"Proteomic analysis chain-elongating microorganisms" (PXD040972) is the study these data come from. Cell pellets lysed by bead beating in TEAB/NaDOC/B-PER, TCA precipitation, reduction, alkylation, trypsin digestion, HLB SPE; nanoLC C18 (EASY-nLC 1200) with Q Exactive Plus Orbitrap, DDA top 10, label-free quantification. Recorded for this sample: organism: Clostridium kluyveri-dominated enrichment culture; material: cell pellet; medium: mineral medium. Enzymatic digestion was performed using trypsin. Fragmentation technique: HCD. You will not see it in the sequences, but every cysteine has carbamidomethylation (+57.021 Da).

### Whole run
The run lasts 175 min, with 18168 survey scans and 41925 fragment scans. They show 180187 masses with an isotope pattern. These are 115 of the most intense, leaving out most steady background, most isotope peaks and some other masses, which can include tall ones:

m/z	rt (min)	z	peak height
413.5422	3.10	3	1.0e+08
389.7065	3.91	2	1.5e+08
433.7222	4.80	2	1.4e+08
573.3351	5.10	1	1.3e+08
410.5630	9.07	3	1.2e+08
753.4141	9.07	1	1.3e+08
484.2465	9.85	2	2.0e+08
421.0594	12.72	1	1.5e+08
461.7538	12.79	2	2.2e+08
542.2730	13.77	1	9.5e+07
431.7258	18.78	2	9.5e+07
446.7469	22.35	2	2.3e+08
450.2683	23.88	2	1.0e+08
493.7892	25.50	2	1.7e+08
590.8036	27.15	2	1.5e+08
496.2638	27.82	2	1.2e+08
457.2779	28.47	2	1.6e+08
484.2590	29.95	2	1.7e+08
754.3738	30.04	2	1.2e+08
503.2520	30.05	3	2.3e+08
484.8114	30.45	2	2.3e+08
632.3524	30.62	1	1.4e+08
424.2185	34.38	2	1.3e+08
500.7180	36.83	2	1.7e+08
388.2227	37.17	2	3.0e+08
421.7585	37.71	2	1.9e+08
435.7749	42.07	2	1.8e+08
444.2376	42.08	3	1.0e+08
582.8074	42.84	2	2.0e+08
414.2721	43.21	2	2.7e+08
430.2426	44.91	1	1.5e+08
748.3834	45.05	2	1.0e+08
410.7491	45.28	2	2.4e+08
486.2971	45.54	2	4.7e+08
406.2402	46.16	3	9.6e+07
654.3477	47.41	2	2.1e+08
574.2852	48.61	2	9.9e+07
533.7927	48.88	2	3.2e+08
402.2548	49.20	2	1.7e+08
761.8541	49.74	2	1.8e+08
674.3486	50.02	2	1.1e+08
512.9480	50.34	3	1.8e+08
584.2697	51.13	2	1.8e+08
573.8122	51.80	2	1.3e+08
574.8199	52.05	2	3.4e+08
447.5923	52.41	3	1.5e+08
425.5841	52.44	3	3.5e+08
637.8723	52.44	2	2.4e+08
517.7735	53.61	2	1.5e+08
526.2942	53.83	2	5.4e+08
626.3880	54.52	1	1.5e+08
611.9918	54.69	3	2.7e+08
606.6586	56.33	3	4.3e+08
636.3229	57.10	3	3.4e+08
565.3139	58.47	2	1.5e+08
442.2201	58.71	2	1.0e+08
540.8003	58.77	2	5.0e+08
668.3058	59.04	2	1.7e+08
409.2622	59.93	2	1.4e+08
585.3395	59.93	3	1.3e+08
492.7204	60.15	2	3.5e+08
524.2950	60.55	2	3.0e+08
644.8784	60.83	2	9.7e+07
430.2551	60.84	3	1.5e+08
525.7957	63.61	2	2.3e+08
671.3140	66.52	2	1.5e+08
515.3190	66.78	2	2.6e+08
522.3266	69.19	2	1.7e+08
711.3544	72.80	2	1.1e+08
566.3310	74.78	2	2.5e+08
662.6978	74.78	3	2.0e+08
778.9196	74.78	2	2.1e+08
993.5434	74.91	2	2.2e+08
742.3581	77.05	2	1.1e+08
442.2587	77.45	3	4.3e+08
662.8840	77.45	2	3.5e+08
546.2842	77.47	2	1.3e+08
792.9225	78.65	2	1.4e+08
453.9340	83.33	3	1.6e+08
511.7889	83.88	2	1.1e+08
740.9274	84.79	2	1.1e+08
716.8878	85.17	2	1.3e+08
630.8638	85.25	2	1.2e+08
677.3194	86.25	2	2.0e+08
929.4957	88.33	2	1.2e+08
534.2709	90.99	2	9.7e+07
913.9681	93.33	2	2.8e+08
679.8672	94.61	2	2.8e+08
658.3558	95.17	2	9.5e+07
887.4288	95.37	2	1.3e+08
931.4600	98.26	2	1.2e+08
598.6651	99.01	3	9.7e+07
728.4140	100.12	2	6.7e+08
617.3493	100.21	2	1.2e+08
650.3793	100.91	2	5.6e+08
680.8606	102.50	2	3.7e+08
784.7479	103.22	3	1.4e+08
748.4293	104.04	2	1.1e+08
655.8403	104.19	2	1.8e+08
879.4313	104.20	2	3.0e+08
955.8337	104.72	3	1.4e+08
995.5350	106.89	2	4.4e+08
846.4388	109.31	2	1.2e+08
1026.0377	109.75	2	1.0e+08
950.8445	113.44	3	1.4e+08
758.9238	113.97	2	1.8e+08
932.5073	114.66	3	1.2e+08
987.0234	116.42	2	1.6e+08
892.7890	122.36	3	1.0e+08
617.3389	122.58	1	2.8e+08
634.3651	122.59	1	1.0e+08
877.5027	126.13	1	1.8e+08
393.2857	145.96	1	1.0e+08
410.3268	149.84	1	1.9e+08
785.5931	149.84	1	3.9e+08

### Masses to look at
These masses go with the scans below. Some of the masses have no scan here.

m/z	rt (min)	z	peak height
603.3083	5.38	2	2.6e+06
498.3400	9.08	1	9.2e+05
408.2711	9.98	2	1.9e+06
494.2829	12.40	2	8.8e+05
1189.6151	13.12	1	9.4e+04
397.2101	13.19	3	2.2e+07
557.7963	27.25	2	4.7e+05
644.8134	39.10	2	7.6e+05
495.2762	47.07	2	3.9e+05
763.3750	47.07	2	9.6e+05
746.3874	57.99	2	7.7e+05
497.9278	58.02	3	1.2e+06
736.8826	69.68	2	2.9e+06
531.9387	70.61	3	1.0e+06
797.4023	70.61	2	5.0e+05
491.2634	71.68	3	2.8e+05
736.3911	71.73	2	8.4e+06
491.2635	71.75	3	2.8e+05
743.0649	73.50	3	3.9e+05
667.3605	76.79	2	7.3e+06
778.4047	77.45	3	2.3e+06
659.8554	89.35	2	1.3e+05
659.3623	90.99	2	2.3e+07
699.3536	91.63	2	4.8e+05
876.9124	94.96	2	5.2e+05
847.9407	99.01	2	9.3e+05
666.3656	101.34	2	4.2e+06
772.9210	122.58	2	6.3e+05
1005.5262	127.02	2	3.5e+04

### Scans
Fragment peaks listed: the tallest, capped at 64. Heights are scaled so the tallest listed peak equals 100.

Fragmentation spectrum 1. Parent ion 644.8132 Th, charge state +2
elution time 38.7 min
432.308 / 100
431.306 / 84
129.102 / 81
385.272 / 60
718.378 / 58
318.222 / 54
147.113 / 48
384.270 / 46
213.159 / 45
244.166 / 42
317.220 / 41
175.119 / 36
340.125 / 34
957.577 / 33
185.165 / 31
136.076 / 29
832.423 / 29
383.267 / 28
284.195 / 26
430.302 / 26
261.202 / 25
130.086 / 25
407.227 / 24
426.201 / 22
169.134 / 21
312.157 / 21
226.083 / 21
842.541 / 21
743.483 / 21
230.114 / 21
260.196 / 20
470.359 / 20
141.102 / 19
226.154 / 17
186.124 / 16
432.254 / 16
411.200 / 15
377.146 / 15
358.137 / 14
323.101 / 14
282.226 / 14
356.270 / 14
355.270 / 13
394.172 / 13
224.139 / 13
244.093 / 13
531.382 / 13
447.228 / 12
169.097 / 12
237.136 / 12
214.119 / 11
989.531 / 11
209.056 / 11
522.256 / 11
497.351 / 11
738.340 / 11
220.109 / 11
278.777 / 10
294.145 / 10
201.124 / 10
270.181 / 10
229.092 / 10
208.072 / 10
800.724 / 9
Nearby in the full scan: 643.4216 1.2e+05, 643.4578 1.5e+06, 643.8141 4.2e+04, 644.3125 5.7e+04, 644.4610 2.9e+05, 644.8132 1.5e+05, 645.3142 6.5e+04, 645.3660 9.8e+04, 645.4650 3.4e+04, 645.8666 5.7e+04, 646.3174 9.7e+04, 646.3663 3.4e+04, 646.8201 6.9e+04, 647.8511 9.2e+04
Peaks accounted for: y1-H2O = 129.10 | y1-NH3 = 130.09 | immonium Y = 136.08 | y1 = 147.11 | b2-H2O = 226.08 | y2-H2O = 226.15 | b2 = 244.09 | y2 = 244.17 | int PVD = 312.16 | b3-H2O = 340.13 | b3 = 358.14 | y3 = 407.23 | int NPVD = 426.20 | y4 = 522.26 | y6 = 718.38 | y7 = 832.42
Best hit: ENNVNPVDYPK (confidence 0.99)

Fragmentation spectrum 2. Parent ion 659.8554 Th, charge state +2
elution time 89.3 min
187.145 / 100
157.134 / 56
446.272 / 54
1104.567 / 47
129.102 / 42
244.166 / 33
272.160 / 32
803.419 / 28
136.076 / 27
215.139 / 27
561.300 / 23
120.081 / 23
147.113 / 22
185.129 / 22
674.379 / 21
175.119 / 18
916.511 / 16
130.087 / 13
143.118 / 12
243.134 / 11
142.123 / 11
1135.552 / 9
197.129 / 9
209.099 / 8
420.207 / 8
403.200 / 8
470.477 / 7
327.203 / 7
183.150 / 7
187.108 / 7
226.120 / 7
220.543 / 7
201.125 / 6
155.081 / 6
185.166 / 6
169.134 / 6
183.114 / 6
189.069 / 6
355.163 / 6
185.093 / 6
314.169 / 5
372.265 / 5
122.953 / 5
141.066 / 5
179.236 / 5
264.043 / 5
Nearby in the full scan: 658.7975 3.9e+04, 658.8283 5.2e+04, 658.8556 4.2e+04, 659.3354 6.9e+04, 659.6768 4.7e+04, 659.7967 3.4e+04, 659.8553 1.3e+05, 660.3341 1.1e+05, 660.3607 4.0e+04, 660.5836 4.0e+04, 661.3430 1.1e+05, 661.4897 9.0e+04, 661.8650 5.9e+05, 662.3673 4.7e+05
Peaks accounted for: int IA-CO = 157.13 | y1 = 175.12 | int SI-H2O = 183.11 | int IA = 185.13 | a2 = 187.15 | int GM = 189.07 | b2-H2O = 197.13 | int SI = 201.13 | b2 = 215.14 | int IE = 243.13 | a3 = 244.17 | b3 = 272.16 | b4 = 403.20 | y4 = 446.27 | y5 = 561.30 | y6 = 674.38 | y7 = 803.42 | y8 = 916.51 | y10 = 1104.57
Best hit: TIGMIELN[+0.9840]SIAR (confidence 0.99)

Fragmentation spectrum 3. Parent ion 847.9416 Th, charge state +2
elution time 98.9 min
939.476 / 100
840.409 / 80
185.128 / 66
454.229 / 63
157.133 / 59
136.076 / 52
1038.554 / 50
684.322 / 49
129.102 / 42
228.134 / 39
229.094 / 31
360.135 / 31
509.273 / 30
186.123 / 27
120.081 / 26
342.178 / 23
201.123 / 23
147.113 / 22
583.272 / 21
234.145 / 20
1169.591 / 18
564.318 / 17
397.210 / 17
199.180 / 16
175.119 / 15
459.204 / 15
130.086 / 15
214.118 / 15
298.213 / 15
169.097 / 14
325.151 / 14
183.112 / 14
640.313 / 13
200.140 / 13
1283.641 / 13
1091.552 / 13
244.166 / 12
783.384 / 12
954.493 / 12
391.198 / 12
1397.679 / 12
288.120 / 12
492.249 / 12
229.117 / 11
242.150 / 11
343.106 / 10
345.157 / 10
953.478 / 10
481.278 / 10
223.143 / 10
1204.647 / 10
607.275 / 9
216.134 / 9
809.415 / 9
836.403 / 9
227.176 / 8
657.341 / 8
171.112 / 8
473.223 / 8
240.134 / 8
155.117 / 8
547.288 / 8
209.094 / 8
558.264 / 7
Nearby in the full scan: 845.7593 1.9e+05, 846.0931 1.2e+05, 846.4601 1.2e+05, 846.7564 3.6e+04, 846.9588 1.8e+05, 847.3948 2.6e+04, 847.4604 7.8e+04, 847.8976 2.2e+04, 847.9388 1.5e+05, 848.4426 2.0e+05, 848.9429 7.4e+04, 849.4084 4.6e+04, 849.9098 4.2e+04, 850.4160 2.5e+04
Peaks accounted for: y1-H2O = 129.10 | y1-NH3 = 130.09 | immonium Y = 136.08 | y1 = 147.11 | a2 = 157.13 | int VT-H2O = 183.11 | b2 = 185.13 | int LI-CO = 199.18 | int IN-CO = 200.14 | int VT = 201.12 | y2-H2O = 216.13 | int LI = 227.18 | int IN = 228.13 | int NN = 229.09 | y2 = 234.15 | int TEG = 288.12 | b3 = 298.21 | int INN = 342.18 | int NMV = 345.16 | int NNM = 360.14 | y3 = 397.21 | y4 = 454.23 | int NNMV = 459.20 | b5-NH3 = 509.27 | y5 = 583.27 | b6-NH3 = 640.31 | b6 = 657.34 | y6 = 684.32 | y7 = 783.38 | y8 = 840.41 | y9 = 939.48 | y10 = 1038.55 | y11 = 1169.59 | y12 = 1283.64 | y13 = 1397.68
Best hit: ALINNMVVGVTEGYSK (confidence 0.99)

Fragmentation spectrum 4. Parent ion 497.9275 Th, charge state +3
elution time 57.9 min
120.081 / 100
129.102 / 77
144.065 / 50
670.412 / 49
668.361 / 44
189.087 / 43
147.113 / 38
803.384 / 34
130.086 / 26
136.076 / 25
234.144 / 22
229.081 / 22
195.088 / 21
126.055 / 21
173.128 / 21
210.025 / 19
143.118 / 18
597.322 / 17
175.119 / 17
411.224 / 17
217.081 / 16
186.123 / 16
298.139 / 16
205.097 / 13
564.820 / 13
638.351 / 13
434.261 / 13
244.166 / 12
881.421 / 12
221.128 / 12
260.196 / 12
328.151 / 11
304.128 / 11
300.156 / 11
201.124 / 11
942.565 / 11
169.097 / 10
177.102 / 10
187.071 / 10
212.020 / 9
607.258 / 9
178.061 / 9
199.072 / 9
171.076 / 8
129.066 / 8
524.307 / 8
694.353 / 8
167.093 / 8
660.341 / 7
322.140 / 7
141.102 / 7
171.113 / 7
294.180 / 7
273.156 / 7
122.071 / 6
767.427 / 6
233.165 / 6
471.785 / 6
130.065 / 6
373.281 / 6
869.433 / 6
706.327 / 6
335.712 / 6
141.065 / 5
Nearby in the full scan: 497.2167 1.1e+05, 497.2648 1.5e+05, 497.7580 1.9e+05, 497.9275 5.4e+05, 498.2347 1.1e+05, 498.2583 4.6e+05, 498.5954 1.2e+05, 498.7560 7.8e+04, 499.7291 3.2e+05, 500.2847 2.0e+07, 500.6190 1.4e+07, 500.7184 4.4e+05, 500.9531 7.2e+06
Peaks accounted for: immonium F = 120.08 | y1-H2O = 129.10 | y1-NH3 = 130.09 | y1 = 147.11 | a2 = 189.09 | b2-H2O = 199.07 | b2 = 217.08 | y2 = 260.20 | int SGK = 273.16 | int PAE = 298.14 | y6^2 = 335.71 | y3 = 373.28 | int PAEL = 411.22 | y9^2 = 471.79 | int PAELL = 524.31 | y11^2 = 564.82 | y12^2 = 638.35 | y6 = 670.41 | y9 = 942.57
Best hit: DTFGESGKPAELLK (confidence 0.99)

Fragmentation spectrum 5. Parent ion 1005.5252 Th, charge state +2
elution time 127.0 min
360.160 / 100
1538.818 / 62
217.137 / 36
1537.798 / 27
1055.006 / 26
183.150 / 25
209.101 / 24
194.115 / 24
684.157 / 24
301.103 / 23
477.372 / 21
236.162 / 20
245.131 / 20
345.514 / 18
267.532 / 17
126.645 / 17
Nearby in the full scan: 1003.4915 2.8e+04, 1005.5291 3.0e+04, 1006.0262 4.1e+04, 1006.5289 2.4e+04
Peaks accounted for: a2 = 217.14 | b2 = 245.13 | b3 = 360.16 | y13 = 1537.80
Best hit: MLDIPIEMYTPIFAISR (confidence 0.50)

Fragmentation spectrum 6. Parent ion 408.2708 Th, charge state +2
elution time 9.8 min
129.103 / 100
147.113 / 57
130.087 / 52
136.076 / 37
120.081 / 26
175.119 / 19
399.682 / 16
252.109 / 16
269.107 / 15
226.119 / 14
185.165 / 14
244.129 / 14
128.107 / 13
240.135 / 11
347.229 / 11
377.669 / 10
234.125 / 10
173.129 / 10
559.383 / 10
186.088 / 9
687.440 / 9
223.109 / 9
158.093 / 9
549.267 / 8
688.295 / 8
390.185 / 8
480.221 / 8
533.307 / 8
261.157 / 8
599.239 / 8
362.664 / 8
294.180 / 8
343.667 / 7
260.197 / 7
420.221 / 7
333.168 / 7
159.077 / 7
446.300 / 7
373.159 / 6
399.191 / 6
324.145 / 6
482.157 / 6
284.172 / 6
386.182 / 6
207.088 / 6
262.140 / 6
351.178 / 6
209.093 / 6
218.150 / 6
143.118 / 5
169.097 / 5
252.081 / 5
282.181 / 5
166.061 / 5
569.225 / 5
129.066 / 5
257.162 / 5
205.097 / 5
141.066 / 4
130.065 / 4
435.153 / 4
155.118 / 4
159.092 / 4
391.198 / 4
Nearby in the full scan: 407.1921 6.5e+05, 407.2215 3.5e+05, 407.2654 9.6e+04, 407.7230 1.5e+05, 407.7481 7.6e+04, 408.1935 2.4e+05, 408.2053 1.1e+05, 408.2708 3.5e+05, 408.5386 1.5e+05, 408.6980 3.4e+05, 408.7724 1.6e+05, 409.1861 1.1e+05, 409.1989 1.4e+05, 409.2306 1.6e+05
Peaks accounted for: y1-H2O = 129.10 | y1-NH3 = 130.09 | y1 = 147.11 | b2-NH3 = 240.14 | b2 = 257.16 | y2 = 260.20 | y3 = 347.23 | y4 = 446.30 | y5 = 559.38 | y6 = 687.44
Best hit: KQIVSIK (confidence 0.99)

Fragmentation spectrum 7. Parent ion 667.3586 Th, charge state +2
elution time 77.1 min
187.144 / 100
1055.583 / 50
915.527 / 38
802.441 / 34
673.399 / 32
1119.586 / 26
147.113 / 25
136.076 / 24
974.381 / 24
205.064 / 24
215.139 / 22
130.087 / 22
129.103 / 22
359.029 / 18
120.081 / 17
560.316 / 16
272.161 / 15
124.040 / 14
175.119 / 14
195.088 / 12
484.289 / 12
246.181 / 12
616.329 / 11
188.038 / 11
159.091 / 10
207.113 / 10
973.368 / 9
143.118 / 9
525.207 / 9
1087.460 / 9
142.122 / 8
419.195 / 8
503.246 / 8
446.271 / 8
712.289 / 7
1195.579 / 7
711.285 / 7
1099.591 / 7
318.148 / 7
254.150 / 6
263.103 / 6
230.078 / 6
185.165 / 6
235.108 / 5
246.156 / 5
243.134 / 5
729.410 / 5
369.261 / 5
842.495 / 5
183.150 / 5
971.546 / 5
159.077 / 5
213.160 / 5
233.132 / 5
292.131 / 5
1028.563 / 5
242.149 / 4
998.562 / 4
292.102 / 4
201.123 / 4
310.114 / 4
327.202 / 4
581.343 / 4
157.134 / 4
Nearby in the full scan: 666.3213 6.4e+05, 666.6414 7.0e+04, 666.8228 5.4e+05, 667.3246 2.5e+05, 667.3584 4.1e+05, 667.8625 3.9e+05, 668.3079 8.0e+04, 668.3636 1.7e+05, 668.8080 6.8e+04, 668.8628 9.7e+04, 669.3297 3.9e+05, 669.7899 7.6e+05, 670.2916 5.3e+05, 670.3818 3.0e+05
Compared with scan 2, the neutral mass is about 15.01 Da heavier. Recurring here: that scan's b2, b3, y1 and y4. Shifted by that mass: scan 2's y10 to 1119.59.
Peaks accounted for: y1 = 175.12 | a2 = 187.14 | b2 = 215.14 | y2 = 246.16 | b3-H2O = 254.15 | b3 = 272.16 | int IGM[+15.9949] = 318.15 | b4 = 419.20 | y4 = 446.27 | y5 = 560.32 | y6 = 673.40 | y7 = 802.44 | y8 = 915.53 | y9-CH4SO = 998.56 | y10-CH4SO = 1055.58 | y10 = 1119.59
Best hit: TIGM[+15.9949]IELNSIAR (confidence 0.99)

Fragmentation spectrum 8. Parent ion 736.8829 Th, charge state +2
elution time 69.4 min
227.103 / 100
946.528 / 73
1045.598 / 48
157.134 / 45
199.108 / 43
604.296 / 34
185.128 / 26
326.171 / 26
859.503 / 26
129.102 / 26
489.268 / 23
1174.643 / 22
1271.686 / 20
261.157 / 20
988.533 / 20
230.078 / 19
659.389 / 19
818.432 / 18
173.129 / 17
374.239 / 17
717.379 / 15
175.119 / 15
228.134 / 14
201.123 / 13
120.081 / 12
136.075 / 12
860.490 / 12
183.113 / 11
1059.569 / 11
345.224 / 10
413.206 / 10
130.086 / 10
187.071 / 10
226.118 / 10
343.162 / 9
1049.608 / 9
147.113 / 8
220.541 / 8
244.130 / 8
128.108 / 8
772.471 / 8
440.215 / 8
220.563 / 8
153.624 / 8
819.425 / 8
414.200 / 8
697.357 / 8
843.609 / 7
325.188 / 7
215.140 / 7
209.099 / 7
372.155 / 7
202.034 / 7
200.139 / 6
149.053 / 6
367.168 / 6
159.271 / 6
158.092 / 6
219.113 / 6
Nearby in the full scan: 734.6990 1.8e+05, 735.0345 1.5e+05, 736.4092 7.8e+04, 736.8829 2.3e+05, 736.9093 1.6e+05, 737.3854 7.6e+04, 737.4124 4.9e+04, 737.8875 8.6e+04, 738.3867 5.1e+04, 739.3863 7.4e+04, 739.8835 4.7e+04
Peaks accounted for: y1-H2O = 129.10 | y1-NH3 = 130.09 | y1 = 147.11 | a2 = 157.13 | b2 = 185.13 | y2-NH3 = 244.13 | y2 = 261.16 | int LND = 343.16 | y3 = 374.24 | b4 = 414.20 | y4 = 489.27 | y5 = 604.30 | y6 = 717.38 | y7 = 818.43 | y9 = 988.53 | y10 = 1059.57
Best hit: ALNDAGLTIN[+0.9840]DINK (confidence 0.99)

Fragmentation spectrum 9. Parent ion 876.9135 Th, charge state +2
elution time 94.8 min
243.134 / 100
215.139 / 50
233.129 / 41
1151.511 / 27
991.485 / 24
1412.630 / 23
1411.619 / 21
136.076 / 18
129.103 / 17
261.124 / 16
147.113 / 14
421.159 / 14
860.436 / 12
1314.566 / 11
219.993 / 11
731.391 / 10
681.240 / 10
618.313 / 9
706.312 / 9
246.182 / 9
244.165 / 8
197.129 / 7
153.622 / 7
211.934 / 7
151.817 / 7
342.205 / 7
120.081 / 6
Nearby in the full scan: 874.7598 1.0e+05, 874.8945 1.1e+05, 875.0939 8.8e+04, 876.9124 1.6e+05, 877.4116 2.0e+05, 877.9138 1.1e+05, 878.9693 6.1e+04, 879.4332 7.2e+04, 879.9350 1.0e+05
Peaks accounted for: y1-H2O = 129.10 | immonium Y = 136.08 | y1 = 147.11 | int VP = 197.13 | a2 = 215.14 | int PY-CO = 233.13 | b2 = 243.13 | y2 = 246.18 | int PY = 261.12 | b3 = 342.21 | y5 = 618.31 | int PYCME = 681.24 | y11^2 = 706.31 | y6 = 731.39 | y7 = 860.44 | y8 = 991.49 | y9 = 1151.51 | y10 = 1314.57 | y11 = 1411.62 | y11 13C = 1412.63
Best hit: IEVPYCMELNEEVK (confidence 0.99)

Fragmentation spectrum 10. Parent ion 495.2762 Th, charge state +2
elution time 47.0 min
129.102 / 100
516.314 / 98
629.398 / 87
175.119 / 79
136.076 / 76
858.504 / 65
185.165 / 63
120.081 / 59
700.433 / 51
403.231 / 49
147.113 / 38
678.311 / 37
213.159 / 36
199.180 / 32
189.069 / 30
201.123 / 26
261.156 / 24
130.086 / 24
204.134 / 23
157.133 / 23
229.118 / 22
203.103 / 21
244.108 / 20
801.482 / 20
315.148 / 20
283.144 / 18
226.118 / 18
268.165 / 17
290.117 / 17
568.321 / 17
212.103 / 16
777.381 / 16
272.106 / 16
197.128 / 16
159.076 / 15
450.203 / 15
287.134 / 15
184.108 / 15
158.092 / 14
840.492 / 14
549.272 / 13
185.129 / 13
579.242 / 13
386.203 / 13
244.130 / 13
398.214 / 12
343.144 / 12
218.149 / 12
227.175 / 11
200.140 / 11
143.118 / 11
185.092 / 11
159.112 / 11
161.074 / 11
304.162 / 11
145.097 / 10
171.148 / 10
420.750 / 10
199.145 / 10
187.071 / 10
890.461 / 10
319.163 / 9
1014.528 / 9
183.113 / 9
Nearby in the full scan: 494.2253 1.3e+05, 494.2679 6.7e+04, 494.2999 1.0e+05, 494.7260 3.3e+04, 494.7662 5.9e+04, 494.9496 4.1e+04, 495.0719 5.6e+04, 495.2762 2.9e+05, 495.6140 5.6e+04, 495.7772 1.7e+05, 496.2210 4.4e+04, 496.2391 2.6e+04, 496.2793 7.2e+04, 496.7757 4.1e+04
Peaks accounted for: y1-NH3 = 158.09 | a2 = 161.07 | y1 = 175.12 | b2 = 189.07 | b3-H2O = 272.11 | y2-NH3 = 287.13 | b3 = 290.12 | y2 = 304.16 | b4-H2O = 343.14 | y3-NH3 = 386.20 | y3 = 403.23 | y8-H2O^2 = 420.75 | y4 = 516.31 | y5 = 629.40 | y6 = 700.43 | y7 = 801.48 | y8-H2O = 840.49 | y8 = 858.50
Best hit: MGTALIVER (confidence 0.99)

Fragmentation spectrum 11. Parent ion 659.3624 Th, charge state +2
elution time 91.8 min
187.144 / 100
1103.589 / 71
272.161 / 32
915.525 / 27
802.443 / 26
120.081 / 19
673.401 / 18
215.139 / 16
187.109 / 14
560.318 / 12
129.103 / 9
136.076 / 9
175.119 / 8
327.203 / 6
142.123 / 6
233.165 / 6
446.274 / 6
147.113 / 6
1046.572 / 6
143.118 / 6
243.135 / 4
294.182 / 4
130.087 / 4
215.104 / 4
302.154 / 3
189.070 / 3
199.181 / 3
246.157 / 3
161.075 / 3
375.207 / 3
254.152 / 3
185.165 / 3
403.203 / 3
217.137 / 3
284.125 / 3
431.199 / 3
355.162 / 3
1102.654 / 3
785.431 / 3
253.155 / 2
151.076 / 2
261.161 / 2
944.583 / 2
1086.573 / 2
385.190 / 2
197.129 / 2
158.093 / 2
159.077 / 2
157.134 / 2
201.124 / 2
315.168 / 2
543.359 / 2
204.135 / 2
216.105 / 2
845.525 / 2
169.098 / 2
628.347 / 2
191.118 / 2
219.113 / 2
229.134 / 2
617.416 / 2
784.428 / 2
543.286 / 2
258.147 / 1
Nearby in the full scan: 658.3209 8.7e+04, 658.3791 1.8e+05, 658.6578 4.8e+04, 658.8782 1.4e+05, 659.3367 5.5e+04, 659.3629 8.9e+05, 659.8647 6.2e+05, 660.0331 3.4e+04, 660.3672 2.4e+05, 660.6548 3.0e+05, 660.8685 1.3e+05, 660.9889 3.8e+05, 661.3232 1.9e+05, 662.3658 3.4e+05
Relative to scan 2, the neutral mass is about 0.99 Da lighter. Shared peaks include that scan's b2, b3, b4, y1 and y4. Shifted by that mass: that scan's y5 to 560.32, y6 to 673.40, y7 to 802.44, y8 to 915.53, y10 to 1103.59.
Peaks accounted for: y1-NH3 = 158.09 | int GM-CO = 161.08 | y1 = 175.12 | a2 = 187.14 | int GM = 189.07 | b2-H2O = 197.13 | int SI = 201.12 | b2 = 215.14 | y2-NH3 = 229.13 | int IE = 243.14 | y2 = 246.16 | b3-H2O = 254.15 | b3 = 272.16 | int IGM = 302.15 | int LNS = 315.17 | a4 = 375.21 | b4-H2O = 385.19 | b4 = 403.20 | int GMIE = 431.20 | y4 = 446.27 | y5-NH3 = 543.29 | y5 = 560.32 | y6 = 673.40 | y7-H2O = 784.43 | y7 = 802.44 | y8 = 915.53 | y9 = 1046.57 | y10-NH3 = 1086.57 | y10 = 1103.59
Best hit: TIGMIELNSIAR (confidence 0.99)

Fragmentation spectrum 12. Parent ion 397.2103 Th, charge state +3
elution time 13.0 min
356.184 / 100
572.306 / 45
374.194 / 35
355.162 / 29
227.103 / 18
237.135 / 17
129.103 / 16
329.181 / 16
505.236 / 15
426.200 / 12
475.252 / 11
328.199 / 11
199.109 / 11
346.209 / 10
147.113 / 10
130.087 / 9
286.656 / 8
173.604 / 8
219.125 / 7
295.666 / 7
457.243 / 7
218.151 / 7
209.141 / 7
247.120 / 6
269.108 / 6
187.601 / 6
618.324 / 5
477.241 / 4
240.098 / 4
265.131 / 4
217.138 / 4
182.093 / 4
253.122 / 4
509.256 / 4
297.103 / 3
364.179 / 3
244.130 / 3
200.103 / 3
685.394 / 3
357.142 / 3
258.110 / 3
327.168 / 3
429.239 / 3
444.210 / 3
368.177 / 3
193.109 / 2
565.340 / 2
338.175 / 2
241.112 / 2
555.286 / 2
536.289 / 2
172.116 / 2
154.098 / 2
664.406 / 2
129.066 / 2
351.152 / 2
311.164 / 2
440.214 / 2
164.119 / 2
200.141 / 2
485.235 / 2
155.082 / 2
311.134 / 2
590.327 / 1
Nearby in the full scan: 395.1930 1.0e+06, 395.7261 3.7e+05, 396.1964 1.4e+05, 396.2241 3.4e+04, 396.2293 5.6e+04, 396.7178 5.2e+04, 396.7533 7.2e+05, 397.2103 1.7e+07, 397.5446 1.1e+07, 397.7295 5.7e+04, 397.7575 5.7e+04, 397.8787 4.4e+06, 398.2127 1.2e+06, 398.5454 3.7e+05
Peaks accounted for: y1-H2O = 129.10 | y1-NH3 = 130.09 | y1 = 147.11 | b3^2 = 187.60 | int PE-CO = 199.11 | int QA = 200.10 | y2-H2O = 200.14 | a2 = 209.14 | y2 = 218.15 | b2-H2O = 219.13 | int PE = 227.10 | b2 = 237.14 | int EQ-H2O = 240.10 | int HM-CO = 241.11 | b4^2 = 253.12 | int EQ = 258.11 | int HM = 269.11 | y5^2 = 286.66 | y3-H2O = 328.20 | y3-NH3 = 329.18 | y3 = 346.21 | int PEQ = 355.16 | b3-H2O = 356.18 | int VHM = 368.18 | b3 = 374.19 | int PEQA = 426.20 | y4-H2O = 457.24 | y4 = 475.25 | a4 = 477.24 | b4 = 505.24 | y5 = 572.31 | a5 = 590.33 | b5 = 618.32 | y6 = 685.39
Best hit: HVHMLPEQAK (confidence 0.99)

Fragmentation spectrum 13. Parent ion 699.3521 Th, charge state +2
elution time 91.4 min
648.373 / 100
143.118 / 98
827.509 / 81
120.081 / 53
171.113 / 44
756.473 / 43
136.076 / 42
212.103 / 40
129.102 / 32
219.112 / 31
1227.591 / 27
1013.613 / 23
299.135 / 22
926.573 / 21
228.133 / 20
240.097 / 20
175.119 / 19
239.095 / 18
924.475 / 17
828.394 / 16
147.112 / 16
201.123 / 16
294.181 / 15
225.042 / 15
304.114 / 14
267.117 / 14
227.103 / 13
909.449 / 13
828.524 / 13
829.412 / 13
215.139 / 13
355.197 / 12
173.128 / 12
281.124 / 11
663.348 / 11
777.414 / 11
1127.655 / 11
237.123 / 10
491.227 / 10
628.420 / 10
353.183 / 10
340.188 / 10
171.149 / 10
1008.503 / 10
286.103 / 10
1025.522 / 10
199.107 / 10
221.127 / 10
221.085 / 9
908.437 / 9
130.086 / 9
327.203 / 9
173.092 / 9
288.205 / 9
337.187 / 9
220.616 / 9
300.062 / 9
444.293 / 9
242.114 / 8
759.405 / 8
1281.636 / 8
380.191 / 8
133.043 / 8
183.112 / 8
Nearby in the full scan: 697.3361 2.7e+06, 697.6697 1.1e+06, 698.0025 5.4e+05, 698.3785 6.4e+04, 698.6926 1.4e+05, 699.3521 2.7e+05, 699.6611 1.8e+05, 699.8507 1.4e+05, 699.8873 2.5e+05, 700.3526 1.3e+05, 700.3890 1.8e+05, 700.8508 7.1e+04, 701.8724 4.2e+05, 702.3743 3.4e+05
Peaks accounted for: immonium F = 120.08 | y1-H2O = 129.10 | y1-NH3 = 130.09 | a2 = 143.12 | y1 = 147.11 | b2 = 171.11 | int PGS = 242.11 | int SDT-H2O = 286.10 | y2 = 294.18 | int SDT = 304.11 | int PGSI = 355.20 | y6 = 648.37 | y7-H2O = 759.41 | y7 = 777.41 | y8 = 924.48 | y9-NH3 = 1008.50 | y9 = 1025.52 | y11 = 1227.59
Best hit: AVSDTFEPGSIFK (confidence 0.99)

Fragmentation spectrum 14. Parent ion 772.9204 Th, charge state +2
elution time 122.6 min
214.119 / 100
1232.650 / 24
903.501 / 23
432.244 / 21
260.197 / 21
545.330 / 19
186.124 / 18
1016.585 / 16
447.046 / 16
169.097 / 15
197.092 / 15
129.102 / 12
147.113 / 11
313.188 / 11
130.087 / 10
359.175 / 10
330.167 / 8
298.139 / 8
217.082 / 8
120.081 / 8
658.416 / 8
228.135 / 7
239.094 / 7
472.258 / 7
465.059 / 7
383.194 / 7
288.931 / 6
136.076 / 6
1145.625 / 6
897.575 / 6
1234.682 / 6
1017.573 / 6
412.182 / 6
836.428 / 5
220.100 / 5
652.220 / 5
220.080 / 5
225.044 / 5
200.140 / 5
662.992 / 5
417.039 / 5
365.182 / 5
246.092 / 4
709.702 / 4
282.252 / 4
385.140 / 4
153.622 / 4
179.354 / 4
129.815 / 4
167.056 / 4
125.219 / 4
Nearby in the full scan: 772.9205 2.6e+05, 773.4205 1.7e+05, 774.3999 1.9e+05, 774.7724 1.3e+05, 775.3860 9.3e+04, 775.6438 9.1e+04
Peaks accounted for: y1-H2O = 129.10 | y1-NH3 = 130.09 | y1 = 147.11 | a2 = 186.12 | b2-NH3 = 197.09 | int NI-CO = 200.14 | b2 = 214.12 | int SE = 217.08 | int NI = 228.14 | int MN = 246.09 | y2 = 260.20 | b3 = 313.19 | int SEI = 330.17 | int IMN = 359.18 | b4-NH3 = 383.19 | y4 = 432.24 | int IMNI = 472.26 | y5 = 545.33 | y6 = 658.42 | y8 = 903.50 | y9 = 1016.59 | y10 = 1145.63 | y11 = 1232.65
Best hit: VNVSEIMNIIGDIK (confidence 0.99)

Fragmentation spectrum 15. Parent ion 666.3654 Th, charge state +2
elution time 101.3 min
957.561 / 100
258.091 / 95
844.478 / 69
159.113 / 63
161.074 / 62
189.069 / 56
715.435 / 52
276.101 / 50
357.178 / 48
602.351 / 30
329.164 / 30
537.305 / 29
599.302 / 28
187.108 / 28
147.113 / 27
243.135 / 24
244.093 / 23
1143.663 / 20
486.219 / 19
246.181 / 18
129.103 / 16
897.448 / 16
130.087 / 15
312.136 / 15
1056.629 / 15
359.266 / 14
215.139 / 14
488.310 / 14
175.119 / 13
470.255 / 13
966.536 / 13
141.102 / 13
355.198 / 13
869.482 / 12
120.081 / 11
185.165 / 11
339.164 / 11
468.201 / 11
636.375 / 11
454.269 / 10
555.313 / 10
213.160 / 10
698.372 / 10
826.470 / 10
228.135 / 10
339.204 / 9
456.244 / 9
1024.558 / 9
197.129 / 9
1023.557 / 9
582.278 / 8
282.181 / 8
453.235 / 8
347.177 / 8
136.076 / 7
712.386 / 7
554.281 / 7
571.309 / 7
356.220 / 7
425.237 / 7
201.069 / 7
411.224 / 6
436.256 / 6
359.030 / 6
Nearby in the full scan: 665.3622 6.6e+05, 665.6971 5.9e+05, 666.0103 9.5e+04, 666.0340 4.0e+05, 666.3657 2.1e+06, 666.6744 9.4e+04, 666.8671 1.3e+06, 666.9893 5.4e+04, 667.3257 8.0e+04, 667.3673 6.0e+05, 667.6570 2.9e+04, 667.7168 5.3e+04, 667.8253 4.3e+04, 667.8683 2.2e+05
Peaks accounted for: y1-H2O = 129.10 | y1-NH3 = 130.09 | y1 = 147.11 | int SV-CO = 159.11 | a2 = 161.07 | int VL-CO = 185.17 | int SV = 187.11 | b2 = 189.07 | int VL = 213.16 | int LE-CO = 215.14 | int LN = 228.14 | int LE = 243.14 | int NE = 244.09 | y2 = 246.18 | b3-H2O = 258.09 | b3 = 276.10 | int ELN-H2O = 339.16 | int LEL = 356.22 | int ELN = 357.18 | y3 = 359.27 | int NELV = 456.24 | int ELNE = 486.22 | y4 = 488.31 | y5 = 602.35 | y6 = 715.44 | y7-H2O = 826.47 | y7 = 844.48 | y8 = 957.56 | y9 = 1056.63 | y10 = 1143.66
Best hit: GMSVLELNELVK (confidence 0.99)

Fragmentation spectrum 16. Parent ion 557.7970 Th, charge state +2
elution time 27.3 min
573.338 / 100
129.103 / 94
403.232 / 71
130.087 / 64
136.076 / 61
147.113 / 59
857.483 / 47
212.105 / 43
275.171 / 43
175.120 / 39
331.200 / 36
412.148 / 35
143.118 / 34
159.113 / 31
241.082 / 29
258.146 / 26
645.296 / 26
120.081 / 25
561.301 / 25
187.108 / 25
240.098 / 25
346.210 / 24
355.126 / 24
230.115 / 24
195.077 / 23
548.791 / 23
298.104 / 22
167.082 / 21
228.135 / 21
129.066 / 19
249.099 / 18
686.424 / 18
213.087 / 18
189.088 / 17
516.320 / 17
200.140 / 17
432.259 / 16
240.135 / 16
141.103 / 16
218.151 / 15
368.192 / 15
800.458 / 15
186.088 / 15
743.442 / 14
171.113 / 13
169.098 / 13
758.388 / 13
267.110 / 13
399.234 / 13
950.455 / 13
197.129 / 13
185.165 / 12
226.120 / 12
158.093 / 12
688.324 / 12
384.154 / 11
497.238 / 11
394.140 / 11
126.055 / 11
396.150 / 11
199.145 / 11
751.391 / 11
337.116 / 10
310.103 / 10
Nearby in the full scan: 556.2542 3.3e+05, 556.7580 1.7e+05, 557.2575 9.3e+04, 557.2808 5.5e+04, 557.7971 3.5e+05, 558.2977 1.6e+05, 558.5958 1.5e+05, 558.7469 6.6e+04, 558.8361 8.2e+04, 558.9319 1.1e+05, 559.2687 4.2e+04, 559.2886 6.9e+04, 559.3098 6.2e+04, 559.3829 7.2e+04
Peaks accounted for: int GA = 129.07 | y1-H2O = 129.10 | y1-NH3 = 130.09 | int GL-CO = 143.12 | y1 = 147.11 | int GL = 171.11 | int GAG = 186.09 | y2-H2O = 200.14 | y2 = 218.15 | int GGL = 228.14 | a2 = 230.12 | b2-H2O = 240.10 | b2-NH3 = 241.08 | y3-NH3 = 258.15 | y3 = 275.17 | b3-NH3 = 298.10 | y4 = 346.21 | b4-NH3 = 355.13 | y5 = 403.23 | b5-NH3 = 412.15 | y6 = 516.32 | precursor-H2O^2 = 548.79 | y7 = 573.34 | y8 = 686.42 | y9 = 743.44 | y10 = 800.46 | y11 = 857.48
Best hit: QEGGGLGLGAGAK (confidence 0.99)

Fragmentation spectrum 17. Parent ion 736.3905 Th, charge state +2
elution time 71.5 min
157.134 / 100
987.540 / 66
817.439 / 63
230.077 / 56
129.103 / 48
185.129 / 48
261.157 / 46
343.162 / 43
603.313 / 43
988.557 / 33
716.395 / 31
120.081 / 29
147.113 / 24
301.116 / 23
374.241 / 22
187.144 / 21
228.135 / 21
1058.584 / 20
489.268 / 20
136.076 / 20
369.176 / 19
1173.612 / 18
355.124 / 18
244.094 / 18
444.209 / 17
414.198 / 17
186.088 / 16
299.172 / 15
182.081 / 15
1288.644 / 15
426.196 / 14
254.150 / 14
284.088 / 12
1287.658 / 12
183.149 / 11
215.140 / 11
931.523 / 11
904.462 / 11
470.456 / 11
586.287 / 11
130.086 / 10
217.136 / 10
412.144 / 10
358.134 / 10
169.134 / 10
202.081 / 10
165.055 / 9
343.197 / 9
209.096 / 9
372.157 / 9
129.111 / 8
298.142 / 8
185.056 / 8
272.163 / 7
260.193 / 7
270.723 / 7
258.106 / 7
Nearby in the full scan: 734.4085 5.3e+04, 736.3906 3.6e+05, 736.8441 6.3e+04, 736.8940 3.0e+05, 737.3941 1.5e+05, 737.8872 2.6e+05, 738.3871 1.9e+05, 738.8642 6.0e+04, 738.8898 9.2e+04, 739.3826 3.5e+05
Against scan 8, this peptide measures about 0.98 Da lighter. Shared peaks include scan 8's b2, b4, y1, y2, y3 and y4. Shifted by that mass: scan 8's y5 to 603.31, y6 to 716.40, y7 to 817.44, y9 to 987.54, y10 to 1058.58.
Peaks accounted for: y1-H2O = 129.10 | y1-NH3 = 130.09 | y1 = 147.11 | a2 = 157.13 | b2 = 185.13 | int LT-CO = 187.14 | int ND-CO = 202.08 | int LT = 215.14 | int LN = 228.14 | int ND = 230.08 | int DAG = 244.09 | int GLT-H2O = 254.15 | y2 = 261.16 | int GLT = 272.16 | b3 = 299.17 | int NDA = 301.12 | int LND = 343.16 | int AGLT = 343.20 | int NDAG = 358.13 | y3 = 374.24 | b4 = 414.20 | int TIND = 444.21 | y4 = 489.27 | y5-NH3 = 586.29 | y5 = 603.31 | y6 = 716.40 | y7 = 817.44 | y9 = 987.54 | y10 = 1058.58 | y11 = 1173.61 | y12 = 1287.66
Best hit: ALNDAGLTINDINK (confidence 0.99)

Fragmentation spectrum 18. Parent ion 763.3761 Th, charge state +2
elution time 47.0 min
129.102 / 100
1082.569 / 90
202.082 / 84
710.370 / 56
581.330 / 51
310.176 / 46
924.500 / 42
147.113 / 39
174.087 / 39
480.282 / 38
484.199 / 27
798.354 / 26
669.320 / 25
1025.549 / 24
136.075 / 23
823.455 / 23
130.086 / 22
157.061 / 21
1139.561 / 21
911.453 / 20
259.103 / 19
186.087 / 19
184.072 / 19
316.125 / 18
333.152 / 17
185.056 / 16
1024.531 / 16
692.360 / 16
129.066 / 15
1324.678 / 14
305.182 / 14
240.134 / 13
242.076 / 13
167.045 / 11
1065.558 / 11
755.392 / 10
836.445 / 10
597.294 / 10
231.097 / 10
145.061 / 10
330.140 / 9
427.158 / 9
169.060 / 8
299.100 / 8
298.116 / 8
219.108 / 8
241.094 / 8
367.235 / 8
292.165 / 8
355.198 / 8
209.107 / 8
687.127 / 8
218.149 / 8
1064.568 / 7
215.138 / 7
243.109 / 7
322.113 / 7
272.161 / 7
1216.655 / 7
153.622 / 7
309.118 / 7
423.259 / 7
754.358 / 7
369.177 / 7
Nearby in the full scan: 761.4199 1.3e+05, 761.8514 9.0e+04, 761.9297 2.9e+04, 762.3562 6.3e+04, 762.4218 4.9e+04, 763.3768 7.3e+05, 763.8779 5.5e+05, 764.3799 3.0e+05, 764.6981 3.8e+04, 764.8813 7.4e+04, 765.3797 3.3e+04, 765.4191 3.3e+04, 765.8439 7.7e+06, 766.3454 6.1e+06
Peaks accounted for: y1-H2O = 129.10 | y1-NH3 = 130.09 | immonium Y = 136.08 | int SG = 145.06 | y1 = 147.11 | a2 = 174.09 | b2-H2O = 184.07 | b2-NH3 = 185.06 | int GQ = 186.09 | b2 = 202.08 | int TI = 215.14 | int ET = 231.10 | b3-H2O = 241.09 | b3-NH3 = 242.08 | int GGQ = 243.11 | b3 = 259.10 | int TGL = 272.16 | y2-H2O = 292.17 | b4-H2O = 298.12 | b4-NH3 = 299.10 | y2 = 310.18 | b4 = 316.13 | int SGGQ = 330.14 | y3 = 423.26 | b5-NH3 = 427.16 | y4 = 480.28 | y5 = 581.33 | y6-H2O = 692.36 | y6 = 710.37 | y7 = 823.46 | y8 = 924.50 | y9 = 1025.55 | y10-H2O = 1064.57 | y10 = 1082.57 | y13 = 1324.68
Best hit: NSGGQGTTIETGLYK (confidence 0.99)

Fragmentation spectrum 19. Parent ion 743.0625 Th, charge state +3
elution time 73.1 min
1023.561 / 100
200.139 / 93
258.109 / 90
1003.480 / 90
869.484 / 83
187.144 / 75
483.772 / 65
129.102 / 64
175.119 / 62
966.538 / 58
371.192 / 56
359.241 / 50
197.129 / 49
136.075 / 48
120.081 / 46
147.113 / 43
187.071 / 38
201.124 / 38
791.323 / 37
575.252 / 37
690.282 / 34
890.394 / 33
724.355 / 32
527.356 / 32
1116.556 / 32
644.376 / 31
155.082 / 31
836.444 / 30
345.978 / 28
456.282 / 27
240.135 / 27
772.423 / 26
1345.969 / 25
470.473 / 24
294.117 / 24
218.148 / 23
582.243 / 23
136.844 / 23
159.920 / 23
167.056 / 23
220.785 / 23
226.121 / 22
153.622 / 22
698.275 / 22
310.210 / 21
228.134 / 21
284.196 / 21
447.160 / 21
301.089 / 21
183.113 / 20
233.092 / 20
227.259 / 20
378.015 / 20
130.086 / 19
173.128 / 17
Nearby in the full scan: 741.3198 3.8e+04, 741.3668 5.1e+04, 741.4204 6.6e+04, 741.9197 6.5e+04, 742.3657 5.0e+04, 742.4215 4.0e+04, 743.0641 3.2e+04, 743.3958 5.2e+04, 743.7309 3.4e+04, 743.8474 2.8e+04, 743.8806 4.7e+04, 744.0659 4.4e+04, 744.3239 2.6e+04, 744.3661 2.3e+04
Peaks accounted for: y1 = 175.12 | b2-H2O = 240.14 | y3 = 359.24 | y9^2 = 483.77 | y6 = 644.38 | b8 = 772.42 | y8 = 869.48 | y9 = 966.54 | y10 = 1023.56
Best hit: EKVGGTVTVVSM[+15.9949]GPPQAVDALR (confidence 0.90)
Probably co-isolated: DAALILVTDGDNNR (2+, m/z 743.88): b2 = 187.07 | b3 = 258.11 | b4 = 371.19 | y5 = 575.25 | y6 = 690.28 | y7 = 791.32 | y8 = 890.39 | y9 = 1003.48

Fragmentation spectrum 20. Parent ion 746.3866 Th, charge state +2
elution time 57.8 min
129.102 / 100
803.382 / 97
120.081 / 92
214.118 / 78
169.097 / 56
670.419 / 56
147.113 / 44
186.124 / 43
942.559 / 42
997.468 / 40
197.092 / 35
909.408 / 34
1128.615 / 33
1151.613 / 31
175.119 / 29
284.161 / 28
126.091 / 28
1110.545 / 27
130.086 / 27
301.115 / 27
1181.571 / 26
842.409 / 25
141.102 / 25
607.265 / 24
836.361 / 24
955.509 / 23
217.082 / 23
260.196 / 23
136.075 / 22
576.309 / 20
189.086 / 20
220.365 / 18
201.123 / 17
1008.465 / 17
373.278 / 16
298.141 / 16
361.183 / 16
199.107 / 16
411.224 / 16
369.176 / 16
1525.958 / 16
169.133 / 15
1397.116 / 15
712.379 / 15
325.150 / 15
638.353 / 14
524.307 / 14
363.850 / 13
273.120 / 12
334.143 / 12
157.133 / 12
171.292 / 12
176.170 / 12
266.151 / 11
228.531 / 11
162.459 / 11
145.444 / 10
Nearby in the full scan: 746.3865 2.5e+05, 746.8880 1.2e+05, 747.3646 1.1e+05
Same neutral mass as scan 4, at another charge and at about the same time. Recurring here: scan 4's b2, y1, y2, y3, y6, y9 and y12^2.
Peaks accounted for: immonium F = 120.08 | y1-H2O = 129.10 | y1-NH3 = 130.09 | y1 = 147.11 | a2 = 189.09 | b2 = 217.08 | y2 = 260.20 | int PAE = 298.14 | y3 = 373.28 | int PAEL = 411.22 | int PAELL = 524.31 | y12^2 = 638.35 | y6 = 670.42 | y9 = 942.56 | y11 = 1128.62
Best hit: DTFGESGKPAELLK (confidence 0.99)

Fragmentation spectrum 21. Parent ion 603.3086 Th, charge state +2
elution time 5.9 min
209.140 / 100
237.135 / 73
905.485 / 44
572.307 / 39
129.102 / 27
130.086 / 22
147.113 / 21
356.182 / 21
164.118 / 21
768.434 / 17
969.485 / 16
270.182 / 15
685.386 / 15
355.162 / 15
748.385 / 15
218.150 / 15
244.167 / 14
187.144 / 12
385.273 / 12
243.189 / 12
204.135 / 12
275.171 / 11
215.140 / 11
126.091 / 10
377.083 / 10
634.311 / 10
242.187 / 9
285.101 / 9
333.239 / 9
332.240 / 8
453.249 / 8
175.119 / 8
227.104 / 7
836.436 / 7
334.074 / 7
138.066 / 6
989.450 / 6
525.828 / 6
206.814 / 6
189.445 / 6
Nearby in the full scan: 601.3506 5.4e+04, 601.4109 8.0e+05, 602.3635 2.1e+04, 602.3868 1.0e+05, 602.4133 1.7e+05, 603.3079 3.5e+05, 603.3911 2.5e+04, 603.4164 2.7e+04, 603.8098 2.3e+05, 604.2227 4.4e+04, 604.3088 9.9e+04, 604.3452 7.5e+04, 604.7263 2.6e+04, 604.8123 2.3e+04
Against scan 12, the neutral mass is about 15.99 Da heavier. Shared peaks include scan 12's b2, y1, y2, y5 and y6. Shifted by that mass: scan 12's b5 to 634.31.
Peaks accounted for: y1-H2O = 129.10 | y1-NH3 = 130.09 | y1 = 147.11 | a2 = 209.14 | y2 = 218.15 | int PE = 227.10 | b2 = 237.14 | int HM[+15.9949] = 285.10 | int PEQ = 355.16 | b3-H2O = 356.18 | y5 = 572.31 | b5 = 634.31 | y6 = 685.39 | y8-CH4SO = 905.49 | y8 = 969.49
Best hit: HVHM[+15.9949]LPEQAK (confidence 0.99)

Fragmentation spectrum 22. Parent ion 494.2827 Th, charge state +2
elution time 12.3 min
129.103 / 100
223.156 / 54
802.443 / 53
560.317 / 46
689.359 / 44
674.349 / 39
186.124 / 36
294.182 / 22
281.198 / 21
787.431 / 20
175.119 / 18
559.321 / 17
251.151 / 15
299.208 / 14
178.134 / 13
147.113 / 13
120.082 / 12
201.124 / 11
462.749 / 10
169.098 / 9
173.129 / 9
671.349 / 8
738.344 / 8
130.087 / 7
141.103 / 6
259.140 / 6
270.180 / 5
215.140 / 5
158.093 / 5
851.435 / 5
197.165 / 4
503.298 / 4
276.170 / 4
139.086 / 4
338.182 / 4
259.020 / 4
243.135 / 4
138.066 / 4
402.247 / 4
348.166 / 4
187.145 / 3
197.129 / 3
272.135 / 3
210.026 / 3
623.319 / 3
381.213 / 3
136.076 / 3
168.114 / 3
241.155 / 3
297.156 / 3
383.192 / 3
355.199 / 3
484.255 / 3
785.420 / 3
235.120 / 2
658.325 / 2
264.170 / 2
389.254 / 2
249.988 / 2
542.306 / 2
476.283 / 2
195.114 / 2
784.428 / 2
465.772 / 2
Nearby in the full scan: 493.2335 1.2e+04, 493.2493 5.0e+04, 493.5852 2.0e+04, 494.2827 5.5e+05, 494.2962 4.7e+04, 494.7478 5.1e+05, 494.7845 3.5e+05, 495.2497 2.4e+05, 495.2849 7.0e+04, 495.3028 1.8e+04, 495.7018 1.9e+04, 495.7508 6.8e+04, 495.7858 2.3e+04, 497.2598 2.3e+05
Peaks accounted for: y1-NH3 = 158.09 | b2-H2O = 168.11 | b2-NH3 = 169.10 | y1 = 175.12 | b2 = 186.12 | y2-NH3 = 272.14 | b3-H2O = 281.20 | b3 = 299.21 | y3 = 402.25 | y8^2 = 465.77 | y4 = 503.30 | y5-H2O = 542.31 | y5 = 560.32 | y6-H2O = 671.35 | y6 = 689.36 | y7-H2O = 784.43 | y7-NH3 = 785.42 | y7 = 802.44
Best hit: GKLEGTLNR (confidence 0.99)
Probably co-isolated: HIDM[+15.9949]SLTR (2+, m/z 494.75): b2 = 251.15 | y3 = 389.25 | y4 = 476.28 | y5 = 623.32 | y6 = 738.34 | y7 = 851.44

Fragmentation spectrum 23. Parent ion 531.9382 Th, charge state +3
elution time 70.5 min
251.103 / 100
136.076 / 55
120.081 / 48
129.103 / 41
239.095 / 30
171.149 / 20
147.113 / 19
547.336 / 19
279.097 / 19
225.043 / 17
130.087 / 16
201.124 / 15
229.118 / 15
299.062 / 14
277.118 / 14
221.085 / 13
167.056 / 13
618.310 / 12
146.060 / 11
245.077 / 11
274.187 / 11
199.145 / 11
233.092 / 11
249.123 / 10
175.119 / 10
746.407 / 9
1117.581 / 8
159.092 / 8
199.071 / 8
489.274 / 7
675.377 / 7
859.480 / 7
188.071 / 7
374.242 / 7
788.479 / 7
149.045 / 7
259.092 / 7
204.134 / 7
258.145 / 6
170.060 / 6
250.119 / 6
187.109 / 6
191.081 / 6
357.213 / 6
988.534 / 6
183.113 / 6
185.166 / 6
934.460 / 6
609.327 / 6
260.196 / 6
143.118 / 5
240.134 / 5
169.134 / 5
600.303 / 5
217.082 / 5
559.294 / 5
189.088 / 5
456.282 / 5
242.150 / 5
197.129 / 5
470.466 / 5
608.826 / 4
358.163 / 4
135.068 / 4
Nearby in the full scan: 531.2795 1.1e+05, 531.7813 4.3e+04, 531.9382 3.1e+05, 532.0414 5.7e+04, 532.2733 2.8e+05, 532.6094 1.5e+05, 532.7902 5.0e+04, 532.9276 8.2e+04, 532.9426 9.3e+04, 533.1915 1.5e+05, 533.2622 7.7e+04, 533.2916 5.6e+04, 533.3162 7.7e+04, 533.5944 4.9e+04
Peaks accounted for: y1-H2O = 129.10 | y1-NH3 = 130.09 | immonium Y = 136.08 | y1 = 147.11 | a2 = 251.10 | y2 = 260.20 | b2 = 279.10 | y3-NH3 = 357.21 | int VEE = 358.16 | y3 = 374.24 | y4 = 489.27 | y9^2 = 559.29 | y5-H2O = 600.30 | y10^2 = 608.83 | y10^2 13C = 609.33 | y5 = 618.31 | y6 = 746.41 | y7 = 859.48 | y8 = 988.53 | y9 = 1117.58
Best hit: DYVVEELKEDNIK (confidence 0.99)

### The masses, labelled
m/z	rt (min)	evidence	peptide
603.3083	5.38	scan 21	HVHM[+15.9949]LPEQAK
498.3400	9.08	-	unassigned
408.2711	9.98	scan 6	KQIVSIK
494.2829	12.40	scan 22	GKLEGTLNR
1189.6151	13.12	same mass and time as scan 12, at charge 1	HVHMLPEQAK
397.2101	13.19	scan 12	HVHMLPEQAK
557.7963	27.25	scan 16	QEGGGLGLGAGAK
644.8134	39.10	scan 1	ENNVNPVDYPK
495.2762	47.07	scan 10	MGTALIVER
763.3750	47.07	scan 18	NSGGQGTTIETGLYK
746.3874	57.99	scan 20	DTFGESGKPAELLK
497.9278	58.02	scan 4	DTFGESGKPAELLK
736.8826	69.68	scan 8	ALNDAGLTIN[+0.9840]DINK
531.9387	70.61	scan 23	DYVVEELKEDNIK
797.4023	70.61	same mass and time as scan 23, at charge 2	DYVVEELKEDNIK
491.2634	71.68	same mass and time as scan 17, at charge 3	ALNDAGLTINDINK
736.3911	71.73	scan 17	ALNDAGLTINDINK
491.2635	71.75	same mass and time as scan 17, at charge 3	ALNDAGLTINDINK
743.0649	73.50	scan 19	EKVGGTVTVVSM[+15.9949]GPPQAVDALR
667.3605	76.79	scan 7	TIGM[+15.9949]IELNSIAR
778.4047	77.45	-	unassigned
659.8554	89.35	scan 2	TIGMIELN[+0.9840]SIAR
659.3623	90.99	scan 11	TIGMIELNSIAR
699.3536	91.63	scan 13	AVSDTFEPGSIFK
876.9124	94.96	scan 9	IEVPYCMELNEEVK
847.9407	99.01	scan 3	ALINNMVVGVTEGYSK
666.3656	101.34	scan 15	GMSVLELNELVK
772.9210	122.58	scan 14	VNVSEIMNIIGDIK
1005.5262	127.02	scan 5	MLDIPIEMYTPIFAISR (only a guess)